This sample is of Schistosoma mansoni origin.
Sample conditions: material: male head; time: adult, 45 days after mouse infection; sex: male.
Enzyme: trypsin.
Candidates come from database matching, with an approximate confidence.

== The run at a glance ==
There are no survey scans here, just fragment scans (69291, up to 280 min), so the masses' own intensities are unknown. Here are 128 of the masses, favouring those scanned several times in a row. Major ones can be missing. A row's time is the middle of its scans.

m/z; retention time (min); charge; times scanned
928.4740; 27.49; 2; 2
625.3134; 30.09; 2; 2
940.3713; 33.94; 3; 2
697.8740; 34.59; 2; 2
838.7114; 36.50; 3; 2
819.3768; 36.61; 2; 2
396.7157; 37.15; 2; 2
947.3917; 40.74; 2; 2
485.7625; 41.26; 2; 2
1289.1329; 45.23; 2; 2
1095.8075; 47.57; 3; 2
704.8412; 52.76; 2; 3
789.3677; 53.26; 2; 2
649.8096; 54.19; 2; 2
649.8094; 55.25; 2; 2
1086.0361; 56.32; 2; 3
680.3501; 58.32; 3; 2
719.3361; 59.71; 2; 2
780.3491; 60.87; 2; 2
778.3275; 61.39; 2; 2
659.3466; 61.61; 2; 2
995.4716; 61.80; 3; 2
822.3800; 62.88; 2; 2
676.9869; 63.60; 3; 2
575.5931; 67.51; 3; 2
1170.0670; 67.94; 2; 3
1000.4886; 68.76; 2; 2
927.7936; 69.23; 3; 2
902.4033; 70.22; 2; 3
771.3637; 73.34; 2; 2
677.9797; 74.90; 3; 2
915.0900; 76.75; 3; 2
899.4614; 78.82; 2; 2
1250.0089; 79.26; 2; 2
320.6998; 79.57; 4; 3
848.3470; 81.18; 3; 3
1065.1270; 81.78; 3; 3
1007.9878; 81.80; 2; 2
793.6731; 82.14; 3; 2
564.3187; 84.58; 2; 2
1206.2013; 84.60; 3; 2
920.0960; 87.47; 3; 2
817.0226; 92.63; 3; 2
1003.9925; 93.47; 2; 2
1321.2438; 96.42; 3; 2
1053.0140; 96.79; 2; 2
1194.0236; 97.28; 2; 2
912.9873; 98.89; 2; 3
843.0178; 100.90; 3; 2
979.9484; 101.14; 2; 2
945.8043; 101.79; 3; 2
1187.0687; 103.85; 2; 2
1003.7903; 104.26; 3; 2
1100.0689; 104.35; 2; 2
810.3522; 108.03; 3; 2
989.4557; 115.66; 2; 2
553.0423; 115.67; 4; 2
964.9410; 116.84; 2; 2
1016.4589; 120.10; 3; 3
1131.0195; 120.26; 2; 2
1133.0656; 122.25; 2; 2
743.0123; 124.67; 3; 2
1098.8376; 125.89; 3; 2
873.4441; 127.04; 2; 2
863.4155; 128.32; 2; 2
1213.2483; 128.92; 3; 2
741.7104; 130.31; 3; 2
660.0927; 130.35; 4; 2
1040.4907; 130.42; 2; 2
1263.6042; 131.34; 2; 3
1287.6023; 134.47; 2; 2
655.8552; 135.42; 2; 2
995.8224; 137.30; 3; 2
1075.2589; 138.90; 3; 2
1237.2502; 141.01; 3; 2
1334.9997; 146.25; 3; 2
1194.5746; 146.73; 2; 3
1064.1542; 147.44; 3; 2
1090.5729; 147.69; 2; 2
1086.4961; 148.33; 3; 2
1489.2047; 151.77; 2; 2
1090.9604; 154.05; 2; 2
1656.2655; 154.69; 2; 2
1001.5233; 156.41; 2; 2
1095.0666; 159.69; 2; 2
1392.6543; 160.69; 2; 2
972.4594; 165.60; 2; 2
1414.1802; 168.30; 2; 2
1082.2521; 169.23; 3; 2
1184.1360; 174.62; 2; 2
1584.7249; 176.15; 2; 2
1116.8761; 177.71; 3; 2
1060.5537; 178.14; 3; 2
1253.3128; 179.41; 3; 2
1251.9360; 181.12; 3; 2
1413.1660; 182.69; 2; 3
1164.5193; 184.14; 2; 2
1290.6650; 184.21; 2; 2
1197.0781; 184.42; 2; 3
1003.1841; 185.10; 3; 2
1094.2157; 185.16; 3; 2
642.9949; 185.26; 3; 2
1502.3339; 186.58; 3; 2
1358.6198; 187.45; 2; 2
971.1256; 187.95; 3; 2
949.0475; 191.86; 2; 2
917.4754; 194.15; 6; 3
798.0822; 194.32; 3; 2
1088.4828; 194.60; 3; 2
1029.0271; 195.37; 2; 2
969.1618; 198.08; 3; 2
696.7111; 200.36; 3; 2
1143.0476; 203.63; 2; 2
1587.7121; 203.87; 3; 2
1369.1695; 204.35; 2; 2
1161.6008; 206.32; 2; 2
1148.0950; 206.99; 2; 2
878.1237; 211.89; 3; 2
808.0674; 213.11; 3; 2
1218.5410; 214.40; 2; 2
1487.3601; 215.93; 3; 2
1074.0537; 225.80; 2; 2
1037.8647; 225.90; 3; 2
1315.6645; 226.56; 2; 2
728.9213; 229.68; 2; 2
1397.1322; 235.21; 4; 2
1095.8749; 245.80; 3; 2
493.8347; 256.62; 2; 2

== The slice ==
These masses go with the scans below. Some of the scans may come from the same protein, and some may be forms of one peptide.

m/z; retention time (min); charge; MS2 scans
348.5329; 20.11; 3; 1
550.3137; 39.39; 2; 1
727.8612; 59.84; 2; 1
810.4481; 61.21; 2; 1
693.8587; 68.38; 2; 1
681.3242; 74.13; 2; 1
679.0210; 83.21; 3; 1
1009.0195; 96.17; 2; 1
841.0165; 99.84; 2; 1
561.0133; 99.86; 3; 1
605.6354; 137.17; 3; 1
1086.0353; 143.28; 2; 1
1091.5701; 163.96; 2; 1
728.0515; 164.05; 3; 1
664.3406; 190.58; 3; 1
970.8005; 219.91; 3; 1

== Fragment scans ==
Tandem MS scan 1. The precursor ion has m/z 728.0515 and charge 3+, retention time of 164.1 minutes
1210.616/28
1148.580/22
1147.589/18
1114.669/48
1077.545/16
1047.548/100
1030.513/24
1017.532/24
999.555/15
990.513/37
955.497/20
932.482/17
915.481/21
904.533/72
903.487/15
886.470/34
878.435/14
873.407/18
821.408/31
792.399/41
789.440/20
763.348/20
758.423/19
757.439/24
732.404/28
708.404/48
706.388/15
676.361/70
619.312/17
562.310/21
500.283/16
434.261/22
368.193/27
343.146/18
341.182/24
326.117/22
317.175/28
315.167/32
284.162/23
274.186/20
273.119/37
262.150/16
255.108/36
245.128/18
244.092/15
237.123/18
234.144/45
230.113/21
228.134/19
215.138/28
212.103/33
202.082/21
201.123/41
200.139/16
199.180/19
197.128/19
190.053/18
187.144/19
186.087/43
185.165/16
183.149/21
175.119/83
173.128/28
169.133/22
Interpretation: ANSLLSTLATYGSNLNQTVSK (0.99)
Identified fragments: 186.087 (b2) | 234.144 (y2) | 245.128 (a3) | 255.108 (b3-H2O) | 273.119 (b3) | 315.167 (internal NSL) | 368.193 (b4-H2O) | 434.261 (y4) | 562.310 (y5) | 676.361 (y6) | 789.440 (y7) | 886.470 (y8-NH3) | 903.487 (y8) | 955.497 (y18 2+) | 990.513 (y9) | 1030.513 (y10-NH3) | 1047.548 (y10) | 1210.616 (y11)

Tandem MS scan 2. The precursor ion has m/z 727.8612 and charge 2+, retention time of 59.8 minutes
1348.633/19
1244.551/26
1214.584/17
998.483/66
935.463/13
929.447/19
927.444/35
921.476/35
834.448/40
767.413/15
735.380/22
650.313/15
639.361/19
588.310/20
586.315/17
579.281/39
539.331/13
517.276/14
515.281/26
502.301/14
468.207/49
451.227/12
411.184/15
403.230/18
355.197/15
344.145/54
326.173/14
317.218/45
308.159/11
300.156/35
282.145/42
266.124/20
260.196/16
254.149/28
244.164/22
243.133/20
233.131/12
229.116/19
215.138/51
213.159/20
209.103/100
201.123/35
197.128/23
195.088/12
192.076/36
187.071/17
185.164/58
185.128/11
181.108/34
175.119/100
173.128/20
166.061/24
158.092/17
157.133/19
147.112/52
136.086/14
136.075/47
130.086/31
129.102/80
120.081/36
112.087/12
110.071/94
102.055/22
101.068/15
Interpretation: IDDIAC(cam)QHVLDR (0.90)
Identified fragments: 110.071 (imm(H)) | 112.087 (imm(R-NH3)) | 158.092 (y1-NH3) | 175.119 (y1) | 201.123 (a2) | 229.116 (b2) | 300.156 (internal DIA) | 344.145 (b3) | 403.230 (y3) | 468.207 (b8-H2O 2+) | 502.301 (y4) | 639.361 (y5) | 767.413 (y6) | 927.444 (y7) | 998.483 (y8)

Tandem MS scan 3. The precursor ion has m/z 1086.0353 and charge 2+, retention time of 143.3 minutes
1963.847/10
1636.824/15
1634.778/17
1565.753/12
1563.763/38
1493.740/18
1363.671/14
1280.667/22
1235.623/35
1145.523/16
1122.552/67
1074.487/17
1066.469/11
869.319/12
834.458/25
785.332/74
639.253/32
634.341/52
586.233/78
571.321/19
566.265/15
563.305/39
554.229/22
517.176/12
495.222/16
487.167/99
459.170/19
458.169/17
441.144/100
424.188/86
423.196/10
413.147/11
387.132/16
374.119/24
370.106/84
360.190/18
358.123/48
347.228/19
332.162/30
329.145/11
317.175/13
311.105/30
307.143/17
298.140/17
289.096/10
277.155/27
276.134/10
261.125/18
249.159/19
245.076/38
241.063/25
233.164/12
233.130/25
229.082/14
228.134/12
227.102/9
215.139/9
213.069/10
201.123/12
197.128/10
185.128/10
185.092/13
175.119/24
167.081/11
Interpretation: IYM(ox)IAAEQIC(cam)QSIASESLK (0.99)
Identified fragments: 249.159 (a2) | 277.155 (b2) | 329.145 (internal AEQ) | 332.162 (internal M(ox)IA) | 347.228 (y3) | 360.190 (b3-CH4SO) | 424.188 (b3) | 495.222 (internal YM(ox)IA) | 563.305 (y5) | 634.341 (y6) | 834.458 (y8) | 1122.552 (y10) | 1235.623 (y11) | 1363.671 (y12) | 1563.763 (y14) | 1634.778 (y15)

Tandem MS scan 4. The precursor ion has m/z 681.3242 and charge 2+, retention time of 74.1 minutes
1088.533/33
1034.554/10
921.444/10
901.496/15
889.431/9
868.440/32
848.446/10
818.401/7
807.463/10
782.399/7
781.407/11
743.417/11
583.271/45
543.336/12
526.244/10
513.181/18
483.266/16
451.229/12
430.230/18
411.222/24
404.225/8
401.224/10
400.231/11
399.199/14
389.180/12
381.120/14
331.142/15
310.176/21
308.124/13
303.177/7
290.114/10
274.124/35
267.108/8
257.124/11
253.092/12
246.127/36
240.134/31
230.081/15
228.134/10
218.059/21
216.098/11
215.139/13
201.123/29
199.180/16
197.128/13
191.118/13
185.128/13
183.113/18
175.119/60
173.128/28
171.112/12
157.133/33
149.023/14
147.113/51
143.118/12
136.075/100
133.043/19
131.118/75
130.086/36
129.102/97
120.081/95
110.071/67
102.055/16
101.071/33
Interpretation: LC(cam)GYSVVGDTYK (0.99)
Identified fragments: 129.102 (y1-H2O) | 130.086 (y1-NH3) | 133.043 (imm(C(cam))) | 136.075 (imm(Y)) | 147.113 (y1) | 246.127 (a2) | 274.124 (b2) | 290.114 (internal GYS-H2O) | 308.124 (internal GYS) | 310.176 (y2) | 331.142 (b3) | 381.120 (internal C(cam)GY) | 411.222 (y3) | 526.244 (y4) | 583.271 (y5) | 781.407 (y7) | 868.440 (y8) | 1088.533 (y10)

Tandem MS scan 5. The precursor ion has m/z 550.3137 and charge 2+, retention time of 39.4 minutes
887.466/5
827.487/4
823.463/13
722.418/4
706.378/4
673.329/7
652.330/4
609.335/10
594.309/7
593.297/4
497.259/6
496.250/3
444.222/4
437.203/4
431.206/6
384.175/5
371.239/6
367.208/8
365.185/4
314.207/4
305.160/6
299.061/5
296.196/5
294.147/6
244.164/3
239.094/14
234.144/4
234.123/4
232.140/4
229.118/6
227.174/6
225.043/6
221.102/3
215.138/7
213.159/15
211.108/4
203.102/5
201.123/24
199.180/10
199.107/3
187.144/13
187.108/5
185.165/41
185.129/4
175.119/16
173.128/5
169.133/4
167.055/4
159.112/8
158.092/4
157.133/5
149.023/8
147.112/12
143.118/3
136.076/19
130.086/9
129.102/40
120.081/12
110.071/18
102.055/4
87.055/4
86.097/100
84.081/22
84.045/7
Interpretation: LVTLLEHM(ox)K (0.99)
Identified fragments: 84.045 (imm(E-H2O)) | 84.081 (imm(K-NH3)) | 86.097 (imm(L/I)) | 102.055 (imm(E)) | 110.071 (imm(H)) | 129.102 (y1-H2O) | 130.086 (y1-NH3) | 147.112 (y1) | 185.165 (a2) | 213.159 (b2) | 294.147 (y2) | 296.196 (b3-H2O) | 314.207 (b3) | 367.208 (y3-CH4SO) | 431.206 (y3) | 496.250 (y4-CH4SO) | 609.335 (y5-CH4SO) | 673.329 (y5) | 722.418 (y6-CH4SO) | 823.463 (y7-CH4SO) | 887.466 (y7)

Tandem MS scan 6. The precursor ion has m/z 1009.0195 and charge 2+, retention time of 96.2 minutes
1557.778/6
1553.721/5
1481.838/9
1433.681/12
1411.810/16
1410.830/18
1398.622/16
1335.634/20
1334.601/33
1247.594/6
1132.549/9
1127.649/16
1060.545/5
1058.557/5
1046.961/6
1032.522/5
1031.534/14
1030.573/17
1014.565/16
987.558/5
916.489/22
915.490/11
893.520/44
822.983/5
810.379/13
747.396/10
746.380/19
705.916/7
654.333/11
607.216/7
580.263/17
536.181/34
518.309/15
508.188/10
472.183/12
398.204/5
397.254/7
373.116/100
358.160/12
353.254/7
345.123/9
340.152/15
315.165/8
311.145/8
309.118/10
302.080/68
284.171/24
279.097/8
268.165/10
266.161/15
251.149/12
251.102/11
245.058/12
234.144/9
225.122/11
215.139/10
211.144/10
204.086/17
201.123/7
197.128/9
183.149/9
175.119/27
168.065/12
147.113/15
Interpretation: M(ox)N(-nh3)GAYAPIGIHPSNVVIHK (0.75)
Identified fragments: 147.113 (y1) | 245.058 (b2) | 266.161 (y2-H2O) | 268.165 (internal PIG) | 284.171 (y2) | 302.080 (b3) | 309.118 (b4-CH4SO) | 345.123 (a4) | 373.116 (b4) | 397.254 (y3) | 398.204 (internal PSNV) | 472.183 (b5-CH4SO) | 508.188 (a5) | 518.309 (internal PIGIH) | 536.181 (b5) | 607.216 (b6) | 705.916 (y13 2+) | 810.379 (b9-CH4SO) | 893.520 (y8) | 1030.573 (y9) | 1410.830 (y13) | 1481.838 (y14)

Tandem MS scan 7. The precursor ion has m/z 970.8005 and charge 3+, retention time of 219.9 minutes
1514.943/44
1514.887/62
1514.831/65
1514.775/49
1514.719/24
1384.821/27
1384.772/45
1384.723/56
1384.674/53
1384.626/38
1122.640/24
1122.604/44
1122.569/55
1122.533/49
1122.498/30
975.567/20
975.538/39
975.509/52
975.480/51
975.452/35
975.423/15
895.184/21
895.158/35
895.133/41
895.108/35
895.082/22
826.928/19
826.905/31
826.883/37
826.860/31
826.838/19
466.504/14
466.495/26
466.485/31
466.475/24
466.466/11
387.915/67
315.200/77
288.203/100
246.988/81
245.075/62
Interpretation: not identified

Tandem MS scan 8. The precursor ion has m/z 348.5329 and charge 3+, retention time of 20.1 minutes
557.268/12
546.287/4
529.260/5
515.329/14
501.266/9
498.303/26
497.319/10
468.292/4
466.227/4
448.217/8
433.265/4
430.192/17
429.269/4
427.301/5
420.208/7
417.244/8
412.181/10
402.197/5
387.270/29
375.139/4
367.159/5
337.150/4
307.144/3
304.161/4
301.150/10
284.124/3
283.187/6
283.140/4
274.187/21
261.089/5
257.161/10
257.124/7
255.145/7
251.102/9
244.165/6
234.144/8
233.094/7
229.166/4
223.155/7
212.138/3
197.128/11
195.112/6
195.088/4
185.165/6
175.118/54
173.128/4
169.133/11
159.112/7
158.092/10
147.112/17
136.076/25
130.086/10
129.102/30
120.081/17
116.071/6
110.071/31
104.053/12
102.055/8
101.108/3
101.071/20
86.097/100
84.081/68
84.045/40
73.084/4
Interpretation: KGDEVQIVR (0.99)
Identified fragments: 84.045 (imm(E-H2O)) | 84.081 (imm(K-NH3)) | 86.097 (imm(L/I)) | 101.071 (imm(Q)) | 101.108 (a1) | 102.055 (imm(E)) | 158.092 (y1-NH3) | 175.118 (y1) | 257.161 (y2-NH3) | 274.187 (y2) | 283.140 (b3-H2O) | 284.124 (b3-NH3) | 301.150 (b3) | 387.270 (y3) | 402.197 (a4) | 412.181 (b4-H2O) | 430.192 (b4) | 497.319 (y4-H2O) | 498.303 (y4-NH3) | 501.266 (a5) | 515.329 (y4) | 529.260 (b5)

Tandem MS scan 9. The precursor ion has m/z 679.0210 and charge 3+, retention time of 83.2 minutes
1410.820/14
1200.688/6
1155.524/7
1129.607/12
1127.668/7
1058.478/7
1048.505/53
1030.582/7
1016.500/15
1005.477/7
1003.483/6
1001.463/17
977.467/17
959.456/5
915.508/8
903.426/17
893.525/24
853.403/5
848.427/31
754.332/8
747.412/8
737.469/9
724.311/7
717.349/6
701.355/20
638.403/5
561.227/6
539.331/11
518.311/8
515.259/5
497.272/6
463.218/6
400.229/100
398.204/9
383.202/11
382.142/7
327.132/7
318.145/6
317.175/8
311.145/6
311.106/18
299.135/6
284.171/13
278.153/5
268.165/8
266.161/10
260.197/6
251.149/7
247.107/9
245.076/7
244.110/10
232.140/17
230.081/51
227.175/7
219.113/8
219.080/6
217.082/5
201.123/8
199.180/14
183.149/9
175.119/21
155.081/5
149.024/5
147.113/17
Interpretation: M(ox)N(deam)GAYAPIGIHPSNVVIHK (0.80)
Identified fragments: 147.113 (y1) | 266.161 (y2-H2O) | 284.171 (y2) | 327.132 (b4-CH4SO) | 893.525 (y8) | 1005.477 (b10) | 1030.582 (y9) | 1200.688 (y11) | 1410.820 (y13)

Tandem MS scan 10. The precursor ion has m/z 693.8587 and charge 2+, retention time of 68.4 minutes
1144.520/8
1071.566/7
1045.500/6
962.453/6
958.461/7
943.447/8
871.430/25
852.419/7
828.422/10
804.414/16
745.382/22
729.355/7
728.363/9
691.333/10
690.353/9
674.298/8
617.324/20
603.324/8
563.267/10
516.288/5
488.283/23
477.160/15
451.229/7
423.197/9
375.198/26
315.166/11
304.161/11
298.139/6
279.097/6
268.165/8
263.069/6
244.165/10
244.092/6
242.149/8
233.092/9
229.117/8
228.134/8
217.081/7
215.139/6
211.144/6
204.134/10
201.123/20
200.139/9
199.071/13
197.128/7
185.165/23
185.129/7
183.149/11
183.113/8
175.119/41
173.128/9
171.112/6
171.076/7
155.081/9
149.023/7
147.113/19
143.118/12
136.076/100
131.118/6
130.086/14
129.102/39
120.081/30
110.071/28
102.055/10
Interpretation: ESVGPIIQTAEDK (0.90)
Identified fragments: 102.055 (a1) | 129.102 (y1-H2O) | 130.086 (y1-NH3) | 147.113 (y1) | 199.071 (b2-H2O) | 217.081 (b2) | 298.139 (b3-H2O) | 563.267 (y5) | 674.298 (y6-NH3) | 691.333 (y6) | 804.414 (y7) | 1071.566 (y10)

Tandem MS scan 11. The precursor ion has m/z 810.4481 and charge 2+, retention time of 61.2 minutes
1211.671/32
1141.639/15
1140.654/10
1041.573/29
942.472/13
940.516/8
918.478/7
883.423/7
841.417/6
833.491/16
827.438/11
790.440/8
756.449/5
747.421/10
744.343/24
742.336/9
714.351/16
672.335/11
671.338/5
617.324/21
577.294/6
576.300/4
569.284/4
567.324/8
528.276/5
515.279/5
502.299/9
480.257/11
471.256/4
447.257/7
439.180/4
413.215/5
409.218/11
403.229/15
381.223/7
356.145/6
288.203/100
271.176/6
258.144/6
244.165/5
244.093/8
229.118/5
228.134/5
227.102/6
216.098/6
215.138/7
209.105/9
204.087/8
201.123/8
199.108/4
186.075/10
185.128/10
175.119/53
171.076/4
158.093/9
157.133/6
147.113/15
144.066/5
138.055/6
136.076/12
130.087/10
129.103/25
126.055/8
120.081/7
Interpretation: ASIHAVTLIHSTVDR (0.99)
Identified fragments: 158.093 (y1-NH3) | 175.119 (y1) | 244.165 (a3) | 381.223 (a4) | 409.218 (b4) | 480.257 (b5) | 577.294 (y5) | 714.351 (y6) | 827.438 (y7) | 940.516 (y8) | 1041.573 (y9) | 1211.671 (y11)

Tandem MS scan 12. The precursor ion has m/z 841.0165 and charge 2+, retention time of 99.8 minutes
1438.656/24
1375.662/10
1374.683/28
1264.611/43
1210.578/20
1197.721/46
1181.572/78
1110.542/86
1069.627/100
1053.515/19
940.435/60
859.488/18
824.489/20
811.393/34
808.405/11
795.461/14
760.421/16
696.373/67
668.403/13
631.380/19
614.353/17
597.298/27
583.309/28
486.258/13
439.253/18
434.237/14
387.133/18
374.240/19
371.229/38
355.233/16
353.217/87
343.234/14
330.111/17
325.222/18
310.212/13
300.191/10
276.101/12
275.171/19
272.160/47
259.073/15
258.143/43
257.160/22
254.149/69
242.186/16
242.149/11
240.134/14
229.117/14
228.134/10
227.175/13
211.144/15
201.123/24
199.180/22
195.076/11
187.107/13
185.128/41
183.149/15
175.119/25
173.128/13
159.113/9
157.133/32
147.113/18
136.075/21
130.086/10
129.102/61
Interpretation: AISVIKPIVESGIVQK (0.99)
Identified fragments: 129.102 (y1-H2O) | 130.086 (y1-NH3) | 147.113 (y1) | 157.133 (a2) | 185.128 (b2) | 254.149 (b3-H2O) | 257.160 (y2-H2O) | 258.143 (y2-NH3) | 272.160 (b3) | 275.171 (y2) | 300.191 (internal ISV) | 310.212 (internal PIV) | 343.234 (a4) | 353.217 (b4-H2O) | 371.229 (b4) | 374.240 (y3) | 439.253 (internal PIVE) | 583.309 (internal PIVESG) | 614.353 (y6-NH3) | 631.380 (y6) | 760.421 (y7) | 859.488 (y8) | 1069.627 (y10) | 1197.721 (y11)
Likely interfering peptide: LLQM(ox)AGIEDVYTSAR/2 at m/z 841.93, with 175.119 (y1) | 227.175 (b2) | 355.233 (b3) | 434.237 (y4) | 597.298 (y5) | 811.393 (y7) | 940.435 (y8) | 1053.515 (y9) | 1110.542 (y10) | 1181.572 (y11)

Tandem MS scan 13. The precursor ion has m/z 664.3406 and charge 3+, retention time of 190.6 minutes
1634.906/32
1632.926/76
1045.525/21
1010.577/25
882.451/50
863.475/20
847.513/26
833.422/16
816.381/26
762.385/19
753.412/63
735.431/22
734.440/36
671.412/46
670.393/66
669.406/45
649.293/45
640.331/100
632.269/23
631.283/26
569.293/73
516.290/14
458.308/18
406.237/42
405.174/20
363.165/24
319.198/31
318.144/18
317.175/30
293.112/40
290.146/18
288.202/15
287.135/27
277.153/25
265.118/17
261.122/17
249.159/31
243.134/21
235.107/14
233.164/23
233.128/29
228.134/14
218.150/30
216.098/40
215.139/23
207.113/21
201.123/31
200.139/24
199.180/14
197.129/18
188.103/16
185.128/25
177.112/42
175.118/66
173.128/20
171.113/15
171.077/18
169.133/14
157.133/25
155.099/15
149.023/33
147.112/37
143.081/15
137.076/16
Interpretation: NTFSQAIALYELAYSTAK (0.99)
Identified fragments: 147.112 (y1) | 188.103 (a2) | 200.139 (y2-H2O) | 201.123 (y2-NH3) | 216.098 (b2) | 218.150 (y2) | 287.135 (internal SQA) | 319.198 (y3) | 363.165 (b3) | 406.237 (y4) | 569.293 (y5) | 631.283 (b6-H2O) | 632.269 (b6-NH3) | 640.331 (y6) | 649.293 (b6) | 753.412 (y7) | 762.385 (b7) | 816.381 (b8-NH3) | 833.422 (b8) | 882.451 (y8) | 1045.525 (y9)

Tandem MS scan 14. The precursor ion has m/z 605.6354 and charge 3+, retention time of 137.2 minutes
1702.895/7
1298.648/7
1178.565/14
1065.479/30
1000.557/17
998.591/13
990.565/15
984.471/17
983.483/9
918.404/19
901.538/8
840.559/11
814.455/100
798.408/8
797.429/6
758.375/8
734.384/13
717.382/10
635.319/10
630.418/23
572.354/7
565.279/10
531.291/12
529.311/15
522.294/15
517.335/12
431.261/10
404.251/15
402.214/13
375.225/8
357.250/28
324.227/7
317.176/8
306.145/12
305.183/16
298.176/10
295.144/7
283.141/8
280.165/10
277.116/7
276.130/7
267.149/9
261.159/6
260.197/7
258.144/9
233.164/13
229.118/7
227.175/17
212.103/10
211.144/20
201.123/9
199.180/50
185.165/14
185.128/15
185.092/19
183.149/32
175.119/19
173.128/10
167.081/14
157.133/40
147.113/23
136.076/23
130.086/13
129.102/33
Interpretation: ALSAFFLFC(cam)NDERPK (0.99)
Identified fragments: 129.102 (y1-H2O) | 130.086 (y1-NH3) | 147.113 (y1) | 157.133 (a2) | 185.128 (b2) | 529.311 (y4) | 758.375 (y6) | 918.404 (y7) | 1065.479 (y8) | 1178.565 (y9)

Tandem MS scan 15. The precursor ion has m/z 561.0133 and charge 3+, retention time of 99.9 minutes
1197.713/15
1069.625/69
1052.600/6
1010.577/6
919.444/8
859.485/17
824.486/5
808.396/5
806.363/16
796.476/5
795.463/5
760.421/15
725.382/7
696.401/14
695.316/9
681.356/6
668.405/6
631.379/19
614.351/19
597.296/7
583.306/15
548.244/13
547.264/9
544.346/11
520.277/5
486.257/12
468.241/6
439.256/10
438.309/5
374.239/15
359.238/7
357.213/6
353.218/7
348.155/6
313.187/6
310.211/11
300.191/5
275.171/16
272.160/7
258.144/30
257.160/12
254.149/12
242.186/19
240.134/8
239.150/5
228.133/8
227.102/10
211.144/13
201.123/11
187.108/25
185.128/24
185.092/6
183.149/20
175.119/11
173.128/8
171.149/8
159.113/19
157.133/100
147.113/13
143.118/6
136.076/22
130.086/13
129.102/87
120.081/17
The same neutral mass as scan 12, in a different charge state and at about the same time. The peaks in common include scan 12's y1, y2, y3, y6, y7, y8, y10 and y11.
Interpretation: AISVIKPIVESGIVQK (0.99)
Identified fragments: 129.102 (y1-H2O) | 130.086 (y1-NH3) | 147.113 (y1) | 157.133 (a2) | 159.113 (internal SV-CO) | 173.128 (internal IS-CO) | 183.149 (internal PI-CO) | 185.128 (b2) | 187.108 (internal SV) | 201.123 (internal IS) | 211.144 (internal PI) | 228.133 (internal VQ) | 242.186 (internal IK) | 254.149 (b3-H2O) | 257.160 (y2-H2O) | 258.144 (y2-NH3) | 272.160 (b3) | 275.171 (y2) | 300.191 (internal ISV) | 310.211 (internal PIV) | 353.218 (b4-H2O) | 357.213 (y3-NH3) | 374.239 (y3) | 438.309 (internal VIKP) | 439.256 (internal PIVE) | 544.346 (y5) | 583.306 (internal PIVESG) | 614.351 (y6-NH3) | 631.379 (y6) | 760.421 (y7) | 859.485 (y8) | 1052.600 (y10-NH3) | 1069.625 (y10) | 1197.713 (y11)

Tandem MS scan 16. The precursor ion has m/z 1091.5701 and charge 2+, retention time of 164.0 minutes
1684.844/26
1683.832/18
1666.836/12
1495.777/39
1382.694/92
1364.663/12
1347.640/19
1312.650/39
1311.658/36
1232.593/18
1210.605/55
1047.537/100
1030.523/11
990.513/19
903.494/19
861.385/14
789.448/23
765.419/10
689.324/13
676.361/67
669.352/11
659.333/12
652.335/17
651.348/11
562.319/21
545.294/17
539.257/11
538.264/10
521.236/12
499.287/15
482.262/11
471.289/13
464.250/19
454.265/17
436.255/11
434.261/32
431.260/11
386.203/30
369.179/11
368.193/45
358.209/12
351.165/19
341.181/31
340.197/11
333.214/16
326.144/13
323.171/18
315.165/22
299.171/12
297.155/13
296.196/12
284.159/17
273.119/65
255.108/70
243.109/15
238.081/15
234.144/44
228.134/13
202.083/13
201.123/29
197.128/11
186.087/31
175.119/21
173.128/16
Same neutral mass as scan 1, in a different charge state and at about the same time. The peaks in common include that scan's y4, y5, y6, y7, y8, y9, y10 and y11.
Interpretation: ANSLLSTLATYGSNLNQTVSK (0.99)
Identified fragments: 173.128 (internal SL-CO) | 186.087 (b2) | 201.123 (internal SL) | 202.083 (internal NS) | 228.134 (internal NL) | 234.144 (y2) | 243.109 (internal NQ) | 255.108 (b3-H2O) | 273.119 (b3) | 297.155 (internal NSL-H2O) | 315.165 (internal NSL) | 333.214 (y3) | 358.209 (a4) | 368.193 (b4-H2O) | 369.179 (b4-NH3) | 386.203 (b4) | 434.261 (y4) | 471.289 (a5) | 482.262 (b5-NH3) | 499.287 (b5) | 545.294 (y5-NH3) | 562.319 (y5) | 659.333 (y6-NH3) | 669.352 (b7-H2O) | 676.361 (y6) | 789.448 (y7) | 903.494 (y8) | 990.513 (y9) | 1030.523 (y10-NH3) | 1047.537 (y10) | 1210.605 (y11) | 1311.658 (y12) | 1364.663 (y13-H2O) | 1382.694 (y13) | 1495.777 (y14) | 1666.836 (y16-NH3) | 1683.832 (y16) | 1684.844 (y16 M+1)

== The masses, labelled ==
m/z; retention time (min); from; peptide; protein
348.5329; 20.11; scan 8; KGDEVQIVR; 60S ribosomal protein L26-like protein (Q15ET4)
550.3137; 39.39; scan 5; LVTLLEHM(ox)K; Putative sj-Ts4 protein (A0A3Q0KCB2)
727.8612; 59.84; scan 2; IDDIAC(cam)QHVLDR; Putative sj-Ts4 protein (A0A3Q0KCB2)
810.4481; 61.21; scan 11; ASIHAVTLIHSTVDR; Putative sj-Ts4 protein (A0A3Q0KCB2)
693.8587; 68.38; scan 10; ESVGPIIQTAEDK; Putative sj-Ts4 protein (A0A3Q0KCB2)
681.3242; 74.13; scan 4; LC(cam)GYSVVGDTYK; Putative sj-Ts4 protein (A0A3Q0KCB2)
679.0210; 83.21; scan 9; M(ox)N(deam)GAYAPIGIHPSNVVIHK (uncertain); 60S ribosomal protein L26-like protein (Q15ET4), if the peptide is right
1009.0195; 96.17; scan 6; M(ox)N(-nh3)GAYAPIGIHPSNVVIHK (uncertain); 60S ribosomal protein L26-like protein (Q15ET4), if the peptide is right
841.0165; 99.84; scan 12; AISVIKPIVESGIVQK; Putative sj-Ts4 protein (A0A3Q0KCB2)
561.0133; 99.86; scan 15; AISVIKPIVESGIVQK; Putative sj-Ts4 protein (A0A3Q0KCB2)
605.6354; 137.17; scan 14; ALSAFFLFC(cam)NDERPK; HMGB1
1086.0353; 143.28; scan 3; IYM(ox)IAAEQIC(cam)QSIASESLK; Smp_014570.2 (G4VBU3)
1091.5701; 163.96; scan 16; ANSLLSTLATYGSNLNQTVSK; Putative sj-Ts4 protein (A0A3Q0KCB2)
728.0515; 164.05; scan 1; ANSLLSTLATYGSNLNQTVSK; Putative sj-Ts4 protein (A0A3Q0KCB2)
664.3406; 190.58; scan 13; NTFSQAIALYELAYSTAK; Putative sj-Ts4 protein (A0A3Q0KCB2)
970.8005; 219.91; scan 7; no label; -

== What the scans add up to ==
- Scans 1, 2, 4, 5, 10, 11, 12, 13, 15 and 16: 8 peptides of Putative sj-Ts4 protein (A0A3Q0KCB2). These scans cover residues 8-19, 32-72, 135-170, 175-192 and 231-239 of its 279 residues.